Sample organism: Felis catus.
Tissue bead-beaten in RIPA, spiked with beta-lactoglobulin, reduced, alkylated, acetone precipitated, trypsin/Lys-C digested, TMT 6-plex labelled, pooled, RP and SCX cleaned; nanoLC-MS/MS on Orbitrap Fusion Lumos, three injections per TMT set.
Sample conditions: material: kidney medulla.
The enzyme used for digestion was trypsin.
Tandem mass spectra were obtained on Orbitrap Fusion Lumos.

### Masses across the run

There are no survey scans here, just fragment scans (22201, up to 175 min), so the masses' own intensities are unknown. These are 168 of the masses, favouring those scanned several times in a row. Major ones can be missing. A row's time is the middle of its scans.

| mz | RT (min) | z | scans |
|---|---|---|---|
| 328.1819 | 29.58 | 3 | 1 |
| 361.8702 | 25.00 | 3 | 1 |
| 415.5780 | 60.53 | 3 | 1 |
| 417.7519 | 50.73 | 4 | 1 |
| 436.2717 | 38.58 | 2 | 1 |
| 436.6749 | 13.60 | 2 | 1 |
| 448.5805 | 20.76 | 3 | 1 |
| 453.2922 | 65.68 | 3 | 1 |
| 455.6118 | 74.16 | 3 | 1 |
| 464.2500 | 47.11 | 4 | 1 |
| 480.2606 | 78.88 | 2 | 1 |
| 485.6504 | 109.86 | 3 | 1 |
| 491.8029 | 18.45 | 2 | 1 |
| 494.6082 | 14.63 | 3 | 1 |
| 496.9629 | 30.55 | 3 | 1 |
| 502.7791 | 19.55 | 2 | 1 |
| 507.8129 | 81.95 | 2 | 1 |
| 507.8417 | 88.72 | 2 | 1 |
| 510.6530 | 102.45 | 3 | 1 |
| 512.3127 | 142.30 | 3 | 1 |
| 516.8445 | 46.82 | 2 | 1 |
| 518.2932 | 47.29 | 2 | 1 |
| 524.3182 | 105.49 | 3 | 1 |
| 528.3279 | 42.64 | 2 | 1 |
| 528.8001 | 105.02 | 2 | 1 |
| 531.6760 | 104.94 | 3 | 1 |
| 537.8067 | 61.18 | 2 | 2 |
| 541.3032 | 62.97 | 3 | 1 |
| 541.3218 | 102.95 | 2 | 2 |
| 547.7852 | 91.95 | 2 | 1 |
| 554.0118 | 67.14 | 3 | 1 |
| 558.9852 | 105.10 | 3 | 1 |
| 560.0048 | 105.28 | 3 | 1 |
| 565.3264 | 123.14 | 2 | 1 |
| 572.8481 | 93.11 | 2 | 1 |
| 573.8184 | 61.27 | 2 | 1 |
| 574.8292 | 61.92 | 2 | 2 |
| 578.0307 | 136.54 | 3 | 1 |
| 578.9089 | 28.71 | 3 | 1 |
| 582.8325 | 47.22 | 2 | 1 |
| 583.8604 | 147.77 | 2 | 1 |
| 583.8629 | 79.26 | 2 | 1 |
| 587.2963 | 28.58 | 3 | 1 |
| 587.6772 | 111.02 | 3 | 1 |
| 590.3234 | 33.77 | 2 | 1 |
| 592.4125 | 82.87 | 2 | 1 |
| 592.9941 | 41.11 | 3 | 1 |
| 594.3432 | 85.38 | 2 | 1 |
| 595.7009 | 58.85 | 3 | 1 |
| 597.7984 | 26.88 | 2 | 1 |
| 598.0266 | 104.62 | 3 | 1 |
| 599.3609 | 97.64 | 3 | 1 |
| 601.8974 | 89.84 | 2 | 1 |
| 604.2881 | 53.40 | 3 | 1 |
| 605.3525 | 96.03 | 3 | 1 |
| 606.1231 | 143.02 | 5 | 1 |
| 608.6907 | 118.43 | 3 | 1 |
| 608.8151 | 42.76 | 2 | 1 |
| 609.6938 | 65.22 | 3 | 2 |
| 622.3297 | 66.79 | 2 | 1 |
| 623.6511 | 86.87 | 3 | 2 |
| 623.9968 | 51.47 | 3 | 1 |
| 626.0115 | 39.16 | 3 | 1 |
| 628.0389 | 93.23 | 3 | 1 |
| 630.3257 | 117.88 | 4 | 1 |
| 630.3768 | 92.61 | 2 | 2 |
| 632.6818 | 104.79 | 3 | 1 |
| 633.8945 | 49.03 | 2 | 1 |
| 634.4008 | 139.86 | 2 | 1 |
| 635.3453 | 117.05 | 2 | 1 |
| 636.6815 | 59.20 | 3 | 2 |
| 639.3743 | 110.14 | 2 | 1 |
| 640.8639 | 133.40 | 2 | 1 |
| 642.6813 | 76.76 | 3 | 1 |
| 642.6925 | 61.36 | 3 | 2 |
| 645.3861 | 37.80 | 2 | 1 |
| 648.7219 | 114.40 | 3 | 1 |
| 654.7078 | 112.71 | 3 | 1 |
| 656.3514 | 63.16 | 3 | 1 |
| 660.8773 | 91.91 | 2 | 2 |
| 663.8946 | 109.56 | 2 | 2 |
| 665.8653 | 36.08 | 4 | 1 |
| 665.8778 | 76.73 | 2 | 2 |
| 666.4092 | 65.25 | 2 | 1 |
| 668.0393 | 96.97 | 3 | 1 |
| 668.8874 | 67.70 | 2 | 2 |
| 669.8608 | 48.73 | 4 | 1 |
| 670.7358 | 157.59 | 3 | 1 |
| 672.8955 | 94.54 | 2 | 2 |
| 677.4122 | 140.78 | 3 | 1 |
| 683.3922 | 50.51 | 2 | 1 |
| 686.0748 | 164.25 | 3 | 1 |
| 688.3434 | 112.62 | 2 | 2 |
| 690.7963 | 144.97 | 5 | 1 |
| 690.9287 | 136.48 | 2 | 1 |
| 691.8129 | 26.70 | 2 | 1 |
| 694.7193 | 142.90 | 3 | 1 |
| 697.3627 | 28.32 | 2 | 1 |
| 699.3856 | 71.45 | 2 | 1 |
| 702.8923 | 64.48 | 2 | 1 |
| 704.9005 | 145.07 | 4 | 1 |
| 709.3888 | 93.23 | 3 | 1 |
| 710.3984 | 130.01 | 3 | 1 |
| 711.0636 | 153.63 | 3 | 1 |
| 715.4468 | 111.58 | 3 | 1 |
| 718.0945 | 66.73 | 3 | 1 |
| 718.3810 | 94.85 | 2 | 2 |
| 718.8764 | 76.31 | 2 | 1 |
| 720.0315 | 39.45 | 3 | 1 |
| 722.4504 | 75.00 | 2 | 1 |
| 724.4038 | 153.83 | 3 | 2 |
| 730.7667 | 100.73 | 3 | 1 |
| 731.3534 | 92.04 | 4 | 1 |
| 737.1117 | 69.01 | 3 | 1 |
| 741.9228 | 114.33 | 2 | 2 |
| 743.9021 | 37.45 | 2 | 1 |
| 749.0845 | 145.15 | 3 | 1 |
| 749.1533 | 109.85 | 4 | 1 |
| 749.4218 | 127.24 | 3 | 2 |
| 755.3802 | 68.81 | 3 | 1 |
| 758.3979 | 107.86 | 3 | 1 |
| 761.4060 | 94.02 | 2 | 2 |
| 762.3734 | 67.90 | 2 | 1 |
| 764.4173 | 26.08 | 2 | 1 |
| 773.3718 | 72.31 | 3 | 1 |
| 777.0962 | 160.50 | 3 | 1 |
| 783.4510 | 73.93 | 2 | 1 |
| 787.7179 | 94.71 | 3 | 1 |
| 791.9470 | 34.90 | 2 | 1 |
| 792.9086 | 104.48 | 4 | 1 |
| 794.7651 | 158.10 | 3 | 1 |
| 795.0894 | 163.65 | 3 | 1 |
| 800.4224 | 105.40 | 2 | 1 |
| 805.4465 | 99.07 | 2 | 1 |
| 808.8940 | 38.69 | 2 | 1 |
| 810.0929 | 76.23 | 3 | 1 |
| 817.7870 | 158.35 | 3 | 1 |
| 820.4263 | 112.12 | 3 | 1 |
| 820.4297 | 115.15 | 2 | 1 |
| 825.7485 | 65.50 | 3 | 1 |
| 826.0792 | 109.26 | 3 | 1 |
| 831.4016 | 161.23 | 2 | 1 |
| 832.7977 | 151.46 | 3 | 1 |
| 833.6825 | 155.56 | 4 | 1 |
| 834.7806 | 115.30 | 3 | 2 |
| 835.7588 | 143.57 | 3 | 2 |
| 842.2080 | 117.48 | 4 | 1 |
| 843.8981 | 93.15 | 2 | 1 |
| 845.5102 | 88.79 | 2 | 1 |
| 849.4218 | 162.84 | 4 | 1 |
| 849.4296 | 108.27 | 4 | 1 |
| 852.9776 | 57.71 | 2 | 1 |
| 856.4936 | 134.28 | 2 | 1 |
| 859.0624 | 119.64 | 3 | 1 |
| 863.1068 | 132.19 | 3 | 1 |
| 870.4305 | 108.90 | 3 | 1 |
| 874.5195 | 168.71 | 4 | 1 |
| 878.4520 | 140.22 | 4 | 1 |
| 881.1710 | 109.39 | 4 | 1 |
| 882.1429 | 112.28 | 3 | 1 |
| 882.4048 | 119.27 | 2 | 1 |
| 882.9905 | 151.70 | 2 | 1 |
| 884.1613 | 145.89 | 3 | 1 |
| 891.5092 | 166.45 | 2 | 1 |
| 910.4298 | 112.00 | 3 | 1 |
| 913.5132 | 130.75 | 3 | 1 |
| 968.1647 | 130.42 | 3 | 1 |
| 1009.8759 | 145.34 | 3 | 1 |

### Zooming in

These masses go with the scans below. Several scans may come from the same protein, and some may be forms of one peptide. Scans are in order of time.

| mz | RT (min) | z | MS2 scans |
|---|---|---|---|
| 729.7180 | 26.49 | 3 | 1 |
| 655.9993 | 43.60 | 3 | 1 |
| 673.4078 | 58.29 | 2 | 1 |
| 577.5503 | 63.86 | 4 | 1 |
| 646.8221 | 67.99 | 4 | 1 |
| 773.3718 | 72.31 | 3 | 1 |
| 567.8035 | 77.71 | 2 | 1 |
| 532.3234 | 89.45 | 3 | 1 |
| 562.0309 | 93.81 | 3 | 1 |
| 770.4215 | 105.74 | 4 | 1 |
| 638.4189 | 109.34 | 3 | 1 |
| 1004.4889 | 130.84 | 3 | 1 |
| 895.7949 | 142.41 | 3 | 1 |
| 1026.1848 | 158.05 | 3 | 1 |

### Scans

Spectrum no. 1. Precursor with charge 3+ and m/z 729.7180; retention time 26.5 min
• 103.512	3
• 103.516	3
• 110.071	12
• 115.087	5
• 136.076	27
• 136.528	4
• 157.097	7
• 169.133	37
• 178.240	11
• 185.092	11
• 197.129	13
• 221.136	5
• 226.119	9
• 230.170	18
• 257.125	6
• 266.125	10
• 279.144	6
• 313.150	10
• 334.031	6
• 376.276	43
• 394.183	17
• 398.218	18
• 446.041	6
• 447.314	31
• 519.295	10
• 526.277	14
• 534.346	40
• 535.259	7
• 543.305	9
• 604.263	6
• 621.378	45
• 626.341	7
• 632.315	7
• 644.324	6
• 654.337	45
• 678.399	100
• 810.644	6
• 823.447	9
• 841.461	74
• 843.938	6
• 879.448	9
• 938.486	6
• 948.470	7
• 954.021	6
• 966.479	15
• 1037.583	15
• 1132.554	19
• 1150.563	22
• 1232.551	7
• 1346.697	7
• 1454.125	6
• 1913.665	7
Assignment: FIHQQPQSPSPVYGSSAK(+229.16), probability 99%
Fragment matches:
678.40,y_5
841.46,y_6
621.38,y_4
654.34,b_5
376.28,y_1
534.35,y_3
169.13,internal PV-CO
447.31,y_2
136.08,immonium Y
1150.56,b_10
1132.55,b_10-H2O
230.17,intact tag
398.22,b_3
394.18,internal HQQ
966.48,b_8
1037.58,y_8
526.28,b_4
197.13,internal PV
110.07,immonium H
185.09,internal SP
313.15,internal PQS
519.30,y_8++
266.13,internal HQ
226.12,internal QP
879.45,b_7
823.45,y_6-H2O
948.47,b_8-H2O
626.34,a_5
157.10,internal SP-CO
1346.70,b_12
938.49,a_8
257.13,internal QQ

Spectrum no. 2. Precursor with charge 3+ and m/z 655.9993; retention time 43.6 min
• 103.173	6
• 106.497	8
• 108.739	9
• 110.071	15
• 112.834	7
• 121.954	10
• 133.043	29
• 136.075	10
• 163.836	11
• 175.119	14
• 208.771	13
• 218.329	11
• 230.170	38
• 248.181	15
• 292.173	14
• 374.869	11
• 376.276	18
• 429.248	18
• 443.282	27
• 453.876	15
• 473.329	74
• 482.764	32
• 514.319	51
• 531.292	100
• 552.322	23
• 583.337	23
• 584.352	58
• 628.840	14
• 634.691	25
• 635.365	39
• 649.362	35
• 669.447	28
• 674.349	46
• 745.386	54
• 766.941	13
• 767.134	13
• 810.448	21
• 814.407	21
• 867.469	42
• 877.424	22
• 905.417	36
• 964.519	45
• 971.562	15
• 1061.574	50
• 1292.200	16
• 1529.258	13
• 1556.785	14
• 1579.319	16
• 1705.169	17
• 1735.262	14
Assignment: (+229.16)-AAAAC(+57.02)AC(+57.02)PPGPEPGLAAR, probability 99%
Fragment matches:
531.29,y_11++
584.35,y_6
745.39,b_6
514.32,b_4
1061.57,y_11
674.35,b_5
964.52,y_10
867.47,y_9
230.17,intact tag
905.42,b_7
482.76,y_10++
133.04,immonium C(cam)
443.28,b_3
877.42,a_7
810.45,y_8
175.12,y_1

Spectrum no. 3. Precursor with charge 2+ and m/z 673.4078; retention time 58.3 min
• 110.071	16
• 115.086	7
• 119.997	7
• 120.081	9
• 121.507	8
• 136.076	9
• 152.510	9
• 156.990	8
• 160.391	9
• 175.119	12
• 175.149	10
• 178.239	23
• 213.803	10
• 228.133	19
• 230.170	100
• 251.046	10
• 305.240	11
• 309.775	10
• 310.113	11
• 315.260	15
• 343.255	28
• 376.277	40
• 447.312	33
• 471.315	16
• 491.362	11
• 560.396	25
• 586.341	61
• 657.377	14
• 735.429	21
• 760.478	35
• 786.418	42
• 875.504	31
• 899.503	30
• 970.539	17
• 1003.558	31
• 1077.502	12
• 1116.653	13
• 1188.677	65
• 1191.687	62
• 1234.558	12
Assignment: (+229.16)-LQDAEIAK(+229.16), probability 99%
Fragment matches:
230.17,intact tag
586.34,b_3
786.42,b_5
376.28,y_1
760.48,y_5
447.31,y_2
875.50,y_6
1003.56,y_7
899.50,b_6
343.26,b_1
560.40,y_3
970.54,b_7
471.32,b_2
315.26,a_1
657.38,b_4

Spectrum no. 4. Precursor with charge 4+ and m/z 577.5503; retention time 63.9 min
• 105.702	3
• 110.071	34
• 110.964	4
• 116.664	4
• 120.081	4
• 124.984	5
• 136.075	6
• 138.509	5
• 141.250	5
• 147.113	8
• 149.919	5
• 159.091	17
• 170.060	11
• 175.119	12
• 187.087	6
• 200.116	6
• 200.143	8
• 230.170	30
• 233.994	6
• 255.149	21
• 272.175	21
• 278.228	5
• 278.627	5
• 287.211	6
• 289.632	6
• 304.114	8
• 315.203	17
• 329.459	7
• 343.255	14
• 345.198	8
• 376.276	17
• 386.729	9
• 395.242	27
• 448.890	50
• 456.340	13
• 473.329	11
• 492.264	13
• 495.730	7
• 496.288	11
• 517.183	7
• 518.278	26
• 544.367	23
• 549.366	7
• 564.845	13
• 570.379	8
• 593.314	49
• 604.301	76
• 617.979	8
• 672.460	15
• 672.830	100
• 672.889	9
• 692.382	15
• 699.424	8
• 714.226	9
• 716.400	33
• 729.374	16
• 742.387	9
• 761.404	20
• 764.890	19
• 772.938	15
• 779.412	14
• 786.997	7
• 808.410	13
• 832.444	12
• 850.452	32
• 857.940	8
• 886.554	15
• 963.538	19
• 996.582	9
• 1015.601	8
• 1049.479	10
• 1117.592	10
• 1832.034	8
Assignment: (+229.16)-DFTVSALHGDMDQK(+229.16)ER, probability 99%
Fragment matches:
672.83,y_9++
604.30,y_8++
448.89,y_9+++
593.31,b_3
110.07,immonium H
850.45,b_6
230.17,intact tag
395.24,y_4++
518.28,y_6++
761.40,b_5-H2O
764.89,y_11++
963.54,b_7
729.37,y_10++
692.38,b_4
779.41,b_5
492.26,b_2
808.41,y_12++
175.12,y_1
832.44,b_6-H2O
386.73,y_4-NH3++
857.94,y_13++
345.20,b_1
120.08,immonium F

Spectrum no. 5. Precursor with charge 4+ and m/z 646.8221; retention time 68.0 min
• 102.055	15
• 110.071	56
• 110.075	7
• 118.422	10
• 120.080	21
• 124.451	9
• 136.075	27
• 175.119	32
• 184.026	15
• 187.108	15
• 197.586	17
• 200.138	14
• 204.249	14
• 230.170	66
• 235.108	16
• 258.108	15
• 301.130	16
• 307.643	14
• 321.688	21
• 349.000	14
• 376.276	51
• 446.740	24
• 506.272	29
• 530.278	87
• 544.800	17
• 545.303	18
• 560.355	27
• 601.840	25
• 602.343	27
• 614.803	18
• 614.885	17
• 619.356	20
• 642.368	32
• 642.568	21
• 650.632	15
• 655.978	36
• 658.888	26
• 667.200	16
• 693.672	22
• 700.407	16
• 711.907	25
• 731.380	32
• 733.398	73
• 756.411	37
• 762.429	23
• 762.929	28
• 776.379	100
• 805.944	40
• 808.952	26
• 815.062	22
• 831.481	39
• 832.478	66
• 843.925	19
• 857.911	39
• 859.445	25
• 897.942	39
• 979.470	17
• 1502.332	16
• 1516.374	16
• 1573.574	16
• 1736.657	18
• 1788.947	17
Assignment: (+229.16)-DGQPYC(+57.02)EK(+229.16)DYHNLFSPR, probability 99%
Fragment matches:
776.38,b_9++
530.28,b_3
733.40,y_6
230.17,intact tag
110.07,immonium H
857.91,b_10++
897.94,y_12++
655.98,b_12+++
175.12,y_1
506.27,y_4
136.08,immonium Y
693.67,b_13+++
120.08,immonium F
642.57,precursor-NH3++++
619.36,y_5
979.47,y_13++
102.06,immonium E

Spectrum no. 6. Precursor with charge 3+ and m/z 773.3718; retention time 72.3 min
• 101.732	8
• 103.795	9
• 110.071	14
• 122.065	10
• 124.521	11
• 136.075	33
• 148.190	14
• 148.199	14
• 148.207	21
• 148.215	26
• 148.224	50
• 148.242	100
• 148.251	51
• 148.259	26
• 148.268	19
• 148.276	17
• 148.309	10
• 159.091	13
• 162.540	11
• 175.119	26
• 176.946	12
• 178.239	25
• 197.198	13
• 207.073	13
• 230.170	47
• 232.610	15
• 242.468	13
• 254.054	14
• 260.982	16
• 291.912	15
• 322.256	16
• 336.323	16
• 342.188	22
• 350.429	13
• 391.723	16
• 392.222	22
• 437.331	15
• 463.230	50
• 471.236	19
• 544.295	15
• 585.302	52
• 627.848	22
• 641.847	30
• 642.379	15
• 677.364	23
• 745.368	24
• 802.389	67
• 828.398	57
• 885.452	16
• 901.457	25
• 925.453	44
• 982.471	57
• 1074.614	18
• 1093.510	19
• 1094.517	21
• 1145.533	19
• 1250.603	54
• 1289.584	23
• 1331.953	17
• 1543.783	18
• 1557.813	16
Assignment: (+229.16)-AENNSGVGASGYGPPGPTWDR, probability 99%
Fragment matches:
802.39,b_6
828.40,y_7
982.47,y_9
463.23,y_8++
230.17,intact tag
925.45,y_8
136.08,immonium Y
175.12,y_1
901.46,b_7
745.37,b_5
1289.58,y_12
1145.53,y_10
544.30,b_3
159.09,immonium W

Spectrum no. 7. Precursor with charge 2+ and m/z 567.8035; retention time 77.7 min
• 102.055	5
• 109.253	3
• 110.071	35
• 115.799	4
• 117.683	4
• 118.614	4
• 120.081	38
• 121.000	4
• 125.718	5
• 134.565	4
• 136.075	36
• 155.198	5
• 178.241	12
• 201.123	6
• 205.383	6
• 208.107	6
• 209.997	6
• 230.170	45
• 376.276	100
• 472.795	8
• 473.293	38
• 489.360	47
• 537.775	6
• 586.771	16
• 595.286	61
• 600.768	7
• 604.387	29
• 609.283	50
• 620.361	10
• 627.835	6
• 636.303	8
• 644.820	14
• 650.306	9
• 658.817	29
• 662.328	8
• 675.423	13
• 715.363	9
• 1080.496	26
Assignment: none found

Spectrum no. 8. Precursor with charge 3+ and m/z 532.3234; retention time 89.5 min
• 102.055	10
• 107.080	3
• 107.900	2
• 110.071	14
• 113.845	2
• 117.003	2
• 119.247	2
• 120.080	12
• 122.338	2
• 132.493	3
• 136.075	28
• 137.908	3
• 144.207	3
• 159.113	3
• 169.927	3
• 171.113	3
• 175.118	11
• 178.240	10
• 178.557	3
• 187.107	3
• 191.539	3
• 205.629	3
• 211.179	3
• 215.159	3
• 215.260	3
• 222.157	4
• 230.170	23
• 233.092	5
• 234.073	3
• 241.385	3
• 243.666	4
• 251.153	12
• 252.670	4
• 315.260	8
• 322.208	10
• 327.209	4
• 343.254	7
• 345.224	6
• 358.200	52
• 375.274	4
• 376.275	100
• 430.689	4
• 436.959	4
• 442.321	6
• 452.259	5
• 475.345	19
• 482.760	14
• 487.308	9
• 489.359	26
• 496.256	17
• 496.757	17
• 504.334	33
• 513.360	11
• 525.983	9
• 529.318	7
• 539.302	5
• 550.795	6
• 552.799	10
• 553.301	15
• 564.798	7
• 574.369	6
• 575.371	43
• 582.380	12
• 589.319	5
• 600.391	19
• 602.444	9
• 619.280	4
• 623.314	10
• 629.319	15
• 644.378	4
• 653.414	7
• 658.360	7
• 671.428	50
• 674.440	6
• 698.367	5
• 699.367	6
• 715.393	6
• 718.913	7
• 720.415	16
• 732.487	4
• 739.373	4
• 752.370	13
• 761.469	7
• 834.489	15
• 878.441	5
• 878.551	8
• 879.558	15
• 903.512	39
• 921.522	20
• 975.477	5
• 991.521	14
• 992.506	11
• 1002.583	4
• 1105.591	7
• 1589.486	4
Assignment: (+229.16)-LVASAYSVAQK(+229.16), probability 99%
Fragment matches:
376.28,y_1
671.43,b_5
575.37,y_3
903.51,b_7-H2O
504.33,y_2
136.08,immonium Y
230.17,intact tag
921.52,b_7
600.39,b_4
834.49,b_6
582.38,b_4-H2O
513.36,b_3
487.31,y_2-NH3
315.26,a_1
343.25,b_1
761.47,y_5
653.41,b_5-H2O
674.44,y_4
442.32,b_2
252.67,y_2++
1002.58,b_8-H2O
159.11,internal SV-CO
187.11,internal SV
171.11,internal VA

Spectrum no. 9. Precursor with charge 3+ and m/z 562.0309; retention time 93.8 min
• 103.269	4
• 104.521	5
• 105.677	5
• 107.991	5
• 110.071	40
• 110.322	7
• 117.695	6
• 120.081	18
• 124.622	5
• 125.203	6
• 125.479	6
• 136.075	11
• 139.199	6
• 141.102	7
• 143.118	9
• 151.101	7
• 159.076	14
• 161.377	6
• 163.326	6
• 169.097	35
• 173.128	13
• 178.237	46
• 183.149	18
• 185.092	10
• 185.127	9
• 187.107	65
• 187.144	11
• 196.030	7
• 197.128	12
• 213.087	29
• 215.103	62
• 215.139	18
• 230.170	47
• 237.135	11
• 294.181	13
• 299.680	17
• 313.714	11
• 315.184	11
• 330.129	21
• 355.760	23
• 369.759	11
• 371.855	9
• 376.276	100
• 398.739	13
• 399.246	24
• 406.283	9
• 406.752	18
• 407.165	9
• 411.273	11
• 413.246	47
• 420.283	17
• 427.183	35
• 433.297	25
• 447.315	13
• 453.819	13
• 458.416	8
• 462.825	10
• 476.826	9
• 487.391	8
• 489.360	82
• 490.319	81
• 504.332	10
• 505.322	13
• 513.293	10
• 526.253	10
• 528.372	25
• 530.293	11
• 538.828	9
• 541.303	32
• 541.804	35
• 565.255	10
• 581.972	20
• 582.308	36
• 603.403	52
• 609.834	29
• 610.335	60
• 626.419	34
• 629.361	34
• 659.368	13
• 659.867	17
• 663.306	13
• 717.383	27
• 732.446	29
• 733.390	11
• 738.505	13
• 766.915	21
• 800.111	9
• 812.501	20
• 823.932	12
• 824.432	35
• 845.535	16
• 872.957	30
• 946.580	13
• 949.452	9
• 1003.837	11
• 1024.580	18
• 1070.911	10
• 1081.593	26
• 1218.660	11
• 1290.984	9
Assignment: GIK(+229.16)PITLELGGK(+229.16), probability 99%
Fragment matches:
376.28,y_1
490.32,y_3
603.40,y_4
230.17,intact tag
732.45,y_5
433.30,y_2
528.37,b_3
420.28,b_6++
845.54,y_6
738.51,b_5
946.58,y_7
369.76,b_5++
411.27,b_6-H2O++
476.83,b_7++
143.12,a_2

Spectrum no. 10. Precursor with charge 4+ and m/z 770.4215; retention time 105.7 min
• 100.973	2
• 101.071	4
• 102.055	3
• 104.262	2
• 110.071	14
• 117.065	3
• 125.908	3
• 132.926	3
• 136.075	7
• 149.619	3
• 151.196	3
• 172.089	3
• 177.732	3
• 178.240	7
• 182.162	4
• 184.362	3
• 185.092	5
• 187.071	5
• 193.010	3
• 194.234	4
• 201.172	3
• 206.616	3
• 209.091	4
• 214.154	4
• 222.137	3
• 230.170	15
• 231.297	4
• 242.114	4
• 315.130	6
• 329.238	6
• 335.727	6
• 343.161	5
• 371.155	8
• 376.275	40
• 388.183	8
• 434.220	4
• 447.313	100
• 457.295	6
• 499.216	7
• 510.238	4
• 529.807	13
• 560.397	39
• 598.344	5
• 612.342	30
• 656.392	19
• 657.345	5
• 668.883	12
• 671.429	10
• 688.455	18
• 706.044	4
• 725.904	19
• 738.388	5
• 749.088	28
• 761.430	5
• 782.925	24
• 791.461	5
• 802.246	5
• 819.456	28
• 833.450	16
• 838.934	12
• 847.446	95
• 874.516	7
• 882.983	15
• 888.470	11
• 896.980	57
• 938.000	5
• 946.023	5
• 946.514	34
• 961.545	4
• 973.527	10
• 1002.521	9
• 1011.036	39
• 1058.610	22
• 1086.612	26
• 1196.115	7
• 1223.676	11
Assignment: (+229.16)-VQAQYPGIHINNEVVEPSGEQIAK(+229.16), probability 99%
Fragment matches:
447.31,y_2
847.45,b_13++
896.98,b_14++
376.28,y_1
1011.04,b_16++
560.40,y_3
946.51,b_15++
612.34,b_9++
819.46,b_5
1086.61,b_8
782.93,b_12++
1058.61,y_8
656.39,b_4
725.90,b_11++
688.46,y_4
230.17,intact tag
110.07,immonium H
529.81,y_8++
668.88,b_10++
838.93,b_13-NH3++
1223.68,b_9
888.47,b_14-NH3++
671.43,y_4-NH3
973.53,b_7
1002.52,b_16-NH3++
371.16,internal EPSG
1196.12,b_20++
874.52,y_6
499.22,internal PSGEQ
136.08,immonium Y
329.24,b_1
457.30,b_2
315.13,internal GEQ
185.09,internal PS
938.00,b_15-NH3++
343.16,internal NEV
187.07,internal GE
791.46,a_5
961.55,y_7
101.07,immonium Q
242.11,internal PSG
102.06,immonium E

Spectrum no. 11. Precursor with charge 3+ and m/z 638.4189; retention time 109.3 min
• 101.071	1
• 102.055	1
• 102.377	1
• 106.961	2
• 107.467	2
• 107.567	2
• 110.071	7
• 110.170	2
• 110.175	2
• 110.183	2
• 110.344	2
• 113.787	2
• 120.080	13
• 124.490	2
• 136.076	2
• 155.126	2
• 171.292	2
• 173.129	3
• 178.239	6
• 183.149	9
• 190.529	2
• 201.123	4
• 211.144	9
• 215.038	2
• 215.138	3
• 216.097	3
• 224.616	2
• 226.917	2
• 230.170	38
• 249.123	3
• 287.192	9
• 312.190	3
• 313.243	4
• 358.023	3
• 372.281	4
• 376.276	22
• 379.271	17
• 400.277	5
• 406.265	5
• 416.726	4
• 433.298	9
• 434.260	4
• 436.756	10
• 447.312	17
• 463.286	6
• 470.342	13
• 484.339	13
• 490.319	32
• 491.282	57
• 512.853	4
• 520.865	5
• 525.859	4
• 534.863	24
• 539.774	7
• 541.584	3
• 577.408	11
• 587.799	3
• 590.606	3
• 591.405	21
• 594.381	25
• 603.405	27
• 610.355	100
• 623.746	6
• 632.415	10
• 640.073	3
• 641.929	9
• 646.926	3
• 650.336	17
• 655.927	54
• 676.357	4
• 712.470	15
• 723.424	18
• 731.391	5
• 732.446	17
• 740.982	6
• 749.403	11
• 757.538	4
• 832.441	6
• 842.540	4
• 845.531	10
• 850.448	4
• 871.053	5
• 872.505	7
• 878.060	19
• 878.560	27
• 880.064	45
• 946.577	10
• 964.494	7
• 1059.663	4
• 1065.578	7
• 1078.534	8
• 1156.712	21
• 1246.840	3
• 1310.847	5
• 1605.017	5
Compared with scan 9, this peptide measures about 229.16 Da heavier. Shared peaks include scan 9's y_1, y_2, y_3, y_4, y_5, y_6 and y_7. Moved by the same mass, divided by the ion's charge: that scan's b_3 to 757.54, b_5++ to 484.34, b_6++ to 534.86, b_7++ to 591.41.
Assignment: (+229.16)-GIK(+229.16)PITLELGGK(+229.16), probability 99%
Fragment matches:
655.93,b_8++
230.17,intact tag
490.32,y_3
603.41,y_4
534.86,b_6++
376.28,y_1
1156.71,y_9
591.41,b_7++
732.45,y_5
379.27,b_3++
712.47,b_9++
484.34,b_5++
845.53,y_6
632.42,precursor-H2O+++
946.58,y_7
433.30,y_2
287.19,b_1
740.98,b_10++
400.28,b_2
1310.85,b_8
1059.66,y_8
372.28,a_2
757.54,b_3
525.86,b_6-H2O++
646.93,b_8-H2O++
312.19,internal PIT
102.06,immonium E

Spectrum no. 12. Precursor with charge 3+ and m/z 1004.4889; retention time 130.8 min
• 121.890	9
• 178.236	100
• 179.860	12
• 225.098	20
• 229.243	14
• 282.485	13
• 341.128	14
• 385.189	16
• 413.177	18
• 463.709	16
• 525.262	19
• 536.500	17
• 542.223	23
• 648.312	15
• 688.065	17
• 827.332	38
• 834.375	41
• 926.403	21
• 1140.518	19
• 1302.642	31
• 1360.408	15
Assignment: SHSTEPGMVLTLGQGDVGQLGLGENVMER, probability 90%
Fragment matches:
834.38,y_7
827.33,b_8
1302.64,y_12
542.22,b_5
926.40,b_9
225.10,b_2
413.18,b_4
463.71,b_9++
385.19,internal PGMV
648.31,y_5

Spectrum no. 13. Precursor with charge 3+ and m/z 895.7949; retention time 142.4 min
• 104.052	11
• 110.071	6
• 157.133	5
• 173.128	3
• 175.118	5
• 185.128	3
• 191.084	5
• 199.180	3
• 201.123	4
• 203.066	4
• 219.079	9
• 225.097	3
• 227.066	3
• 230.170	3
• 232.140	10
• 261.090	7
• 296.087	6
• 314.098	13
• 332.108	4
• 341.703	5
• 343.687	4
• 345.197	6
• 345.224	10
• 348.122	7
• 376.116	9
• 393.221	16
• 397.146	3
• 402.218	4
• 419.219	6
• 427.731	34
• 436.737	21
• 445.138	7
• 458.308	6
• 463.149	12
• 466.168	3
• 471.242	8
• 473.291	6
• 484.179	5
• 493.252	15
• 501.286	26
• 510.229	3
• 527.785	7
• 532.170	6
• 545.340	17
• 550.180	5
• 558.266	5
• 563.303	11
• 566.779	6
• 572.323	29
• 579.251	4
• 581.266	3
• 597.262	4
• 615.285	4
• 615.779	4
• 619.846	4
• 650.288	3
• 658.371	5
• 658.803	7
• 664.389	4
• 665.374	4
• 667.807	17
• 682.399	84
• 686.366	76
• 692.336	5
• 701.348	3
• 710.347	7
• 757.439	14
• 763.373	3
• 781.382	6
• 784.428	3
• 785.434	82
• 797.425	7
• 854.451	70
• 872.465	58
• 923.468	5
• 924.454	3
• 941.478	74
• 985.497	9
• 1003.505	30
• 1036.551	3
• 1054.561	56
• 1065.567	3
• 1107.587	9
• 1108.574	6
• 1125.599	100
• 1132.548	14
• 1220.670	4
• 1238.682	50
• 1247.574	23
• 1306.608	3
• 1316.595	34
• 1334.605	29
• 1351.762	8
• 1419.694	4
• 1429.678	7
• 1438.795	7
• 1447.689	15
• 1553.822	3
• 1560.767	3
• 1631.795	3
Assignment: (+229.16)-DGVANVSMEDSLIALSGDHSIIGR, probability 99%
Fragment matches:
1125.60,y_11
682.40,y_6
785.43,b_6
686.37,b_5
941.48,y_9
854.45,y_8
872.47,b_7
1054.56,y_10
1238.68,y_12
427.73,y_8++
1316.60,b_11-H2O
1003.51,b_8
572.32,b_4
1334.61,b_11
501.29,b_3
1247.57,b_10
545.34,y_5
1447.69,b_12
757.44,a_6
1132.55,b_9
314.10,internal EDS-H2O
463.15,internal SMED
563.30,y_11++
104.05,immonium M
345.22,y_3
232.14,y_2
219.08,internal SM
1107.59,y_11-H2O
376.12,internal MED
985.50,b_8-H2O
471.24,y_9++
1351.76,y_13
261.09,internal ME
348.12,internal SME
527.79,y_10++
1429.68,b_12-H2O
797.43,y_7
1438.80,y_14
110.07,immonium H
458.31,y_4
473.29,a_3
1108.57,y_11-NH3
345.20,b_1
175.12,y_1
658.37,a_5
923.47,y_9-H2O
191.08,internal SM-CO
157.13,internal IA-CO
341.70,y_6++
203.07,internal DS
402.22,b_2
1419.69,a_12
665.37,y_6-NH3
664.39,y_6-H2O
619.85,y_12++
332.11,internal EDS
201.12,internal SL
1220.67,y_12-H2O
185.13,internal IA
1553.82,y_15
1560.77,b_13
1036.55,y_10-H2O
1306.61,a_11
924.45,y_9-NH3
173.13,internal SL-CO
225.10,internal HS
397.15,internal SGDH
230.17,intact tag

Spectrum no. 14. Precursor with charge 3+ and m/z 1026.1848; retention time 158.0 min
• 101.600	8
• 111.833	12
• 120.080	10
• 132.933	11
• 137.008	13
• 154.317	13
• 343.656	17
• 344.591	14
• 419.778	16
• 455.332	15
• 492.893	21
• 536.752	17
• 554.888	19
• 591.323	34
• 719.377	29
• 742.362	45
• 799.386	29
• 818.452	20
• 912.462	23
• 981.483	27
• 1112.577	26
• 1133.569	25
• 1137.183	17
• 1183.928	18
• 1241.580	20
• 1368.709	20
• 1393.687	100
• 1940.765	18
Assignment: (+229.16)-AYYN(+0.98)GISLFNNPVPYWEVQPATFR, probability 85%
Fragment matches:
1393.69,y_11
742.36,b_4
591.32,y_5
719.38,y_6
799.39,b_5
981.48,b_7-H2O
1112.58,b_8
1133.57,y_9
912.46,b_6
818.45,y_7
120.08,immonium F

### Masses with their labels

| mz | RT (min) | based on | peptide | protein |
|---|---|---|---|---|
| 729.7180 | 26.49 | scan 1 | FIHQQPQSPSPVYGSSAK(+229.16) | PXN |
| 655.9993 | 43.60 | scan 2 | (+229.16)-AAAAC(+57.02)AC(+57.02)PPGPEPGLAAR | UAP1L1 |
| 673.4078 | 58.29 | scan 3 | (+229.16)-LQDAEIAK(+229.16) | S100A6 |
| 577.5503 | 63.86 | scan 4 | (+229.16)-DFTVSALHGDMDQK(+229.16)ER | EIF4A2 |
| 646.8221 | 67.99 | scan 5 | (+229.16)-DGQPYC(+57.02)EK(+229.16)DYHNLFSPR | PXN |
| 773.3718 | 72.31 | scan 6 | (+229.16)-AENNSGVGASGYGPPGPTWDR | DHX9 |
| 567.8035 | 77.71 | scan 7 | unlabelled | - |
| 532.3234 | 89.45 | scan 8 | (+229.16)-LVASAYSVAQK(+229.16) | BPNT1 |
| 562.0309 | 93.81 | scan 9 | GIK(+229.16)PITLELGGK(+229.16) | ALDH9A1 |
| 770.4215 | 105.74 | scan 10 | (+229.16)-VQAQYPGIHINNEVVEPSGEQIAK(+229.16) | HNMT |
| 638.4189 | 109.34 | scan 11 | (+229.16)-GIK(+229.16)PITLELGGK(+229.16) | ALDH9A1 |
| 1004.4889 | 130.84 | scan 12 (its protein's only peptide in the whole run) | SHSTEPGMVLTLGQGDVGQLGLGENVMER | RCC1 (rests on one peptide) |
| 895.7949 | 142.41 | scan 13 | (+229.16)-DGVANVSMEDSLIALSGDHSIIGR | Superoxide dismutase [Cu-Zn] (A0ABI7XFM9) |
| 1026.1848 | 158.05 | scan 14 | (+229.16)-AYYN(+0.98)GISLFNNPVPYWEVQPATFR | ATP2B3 |

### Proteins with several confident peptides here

- Scans 1 and 5: 2 peptides of Paxillin (PXN, A0ABI7ZX44). These scans cover residues 76-93 and 898-914 of its 1089 residues.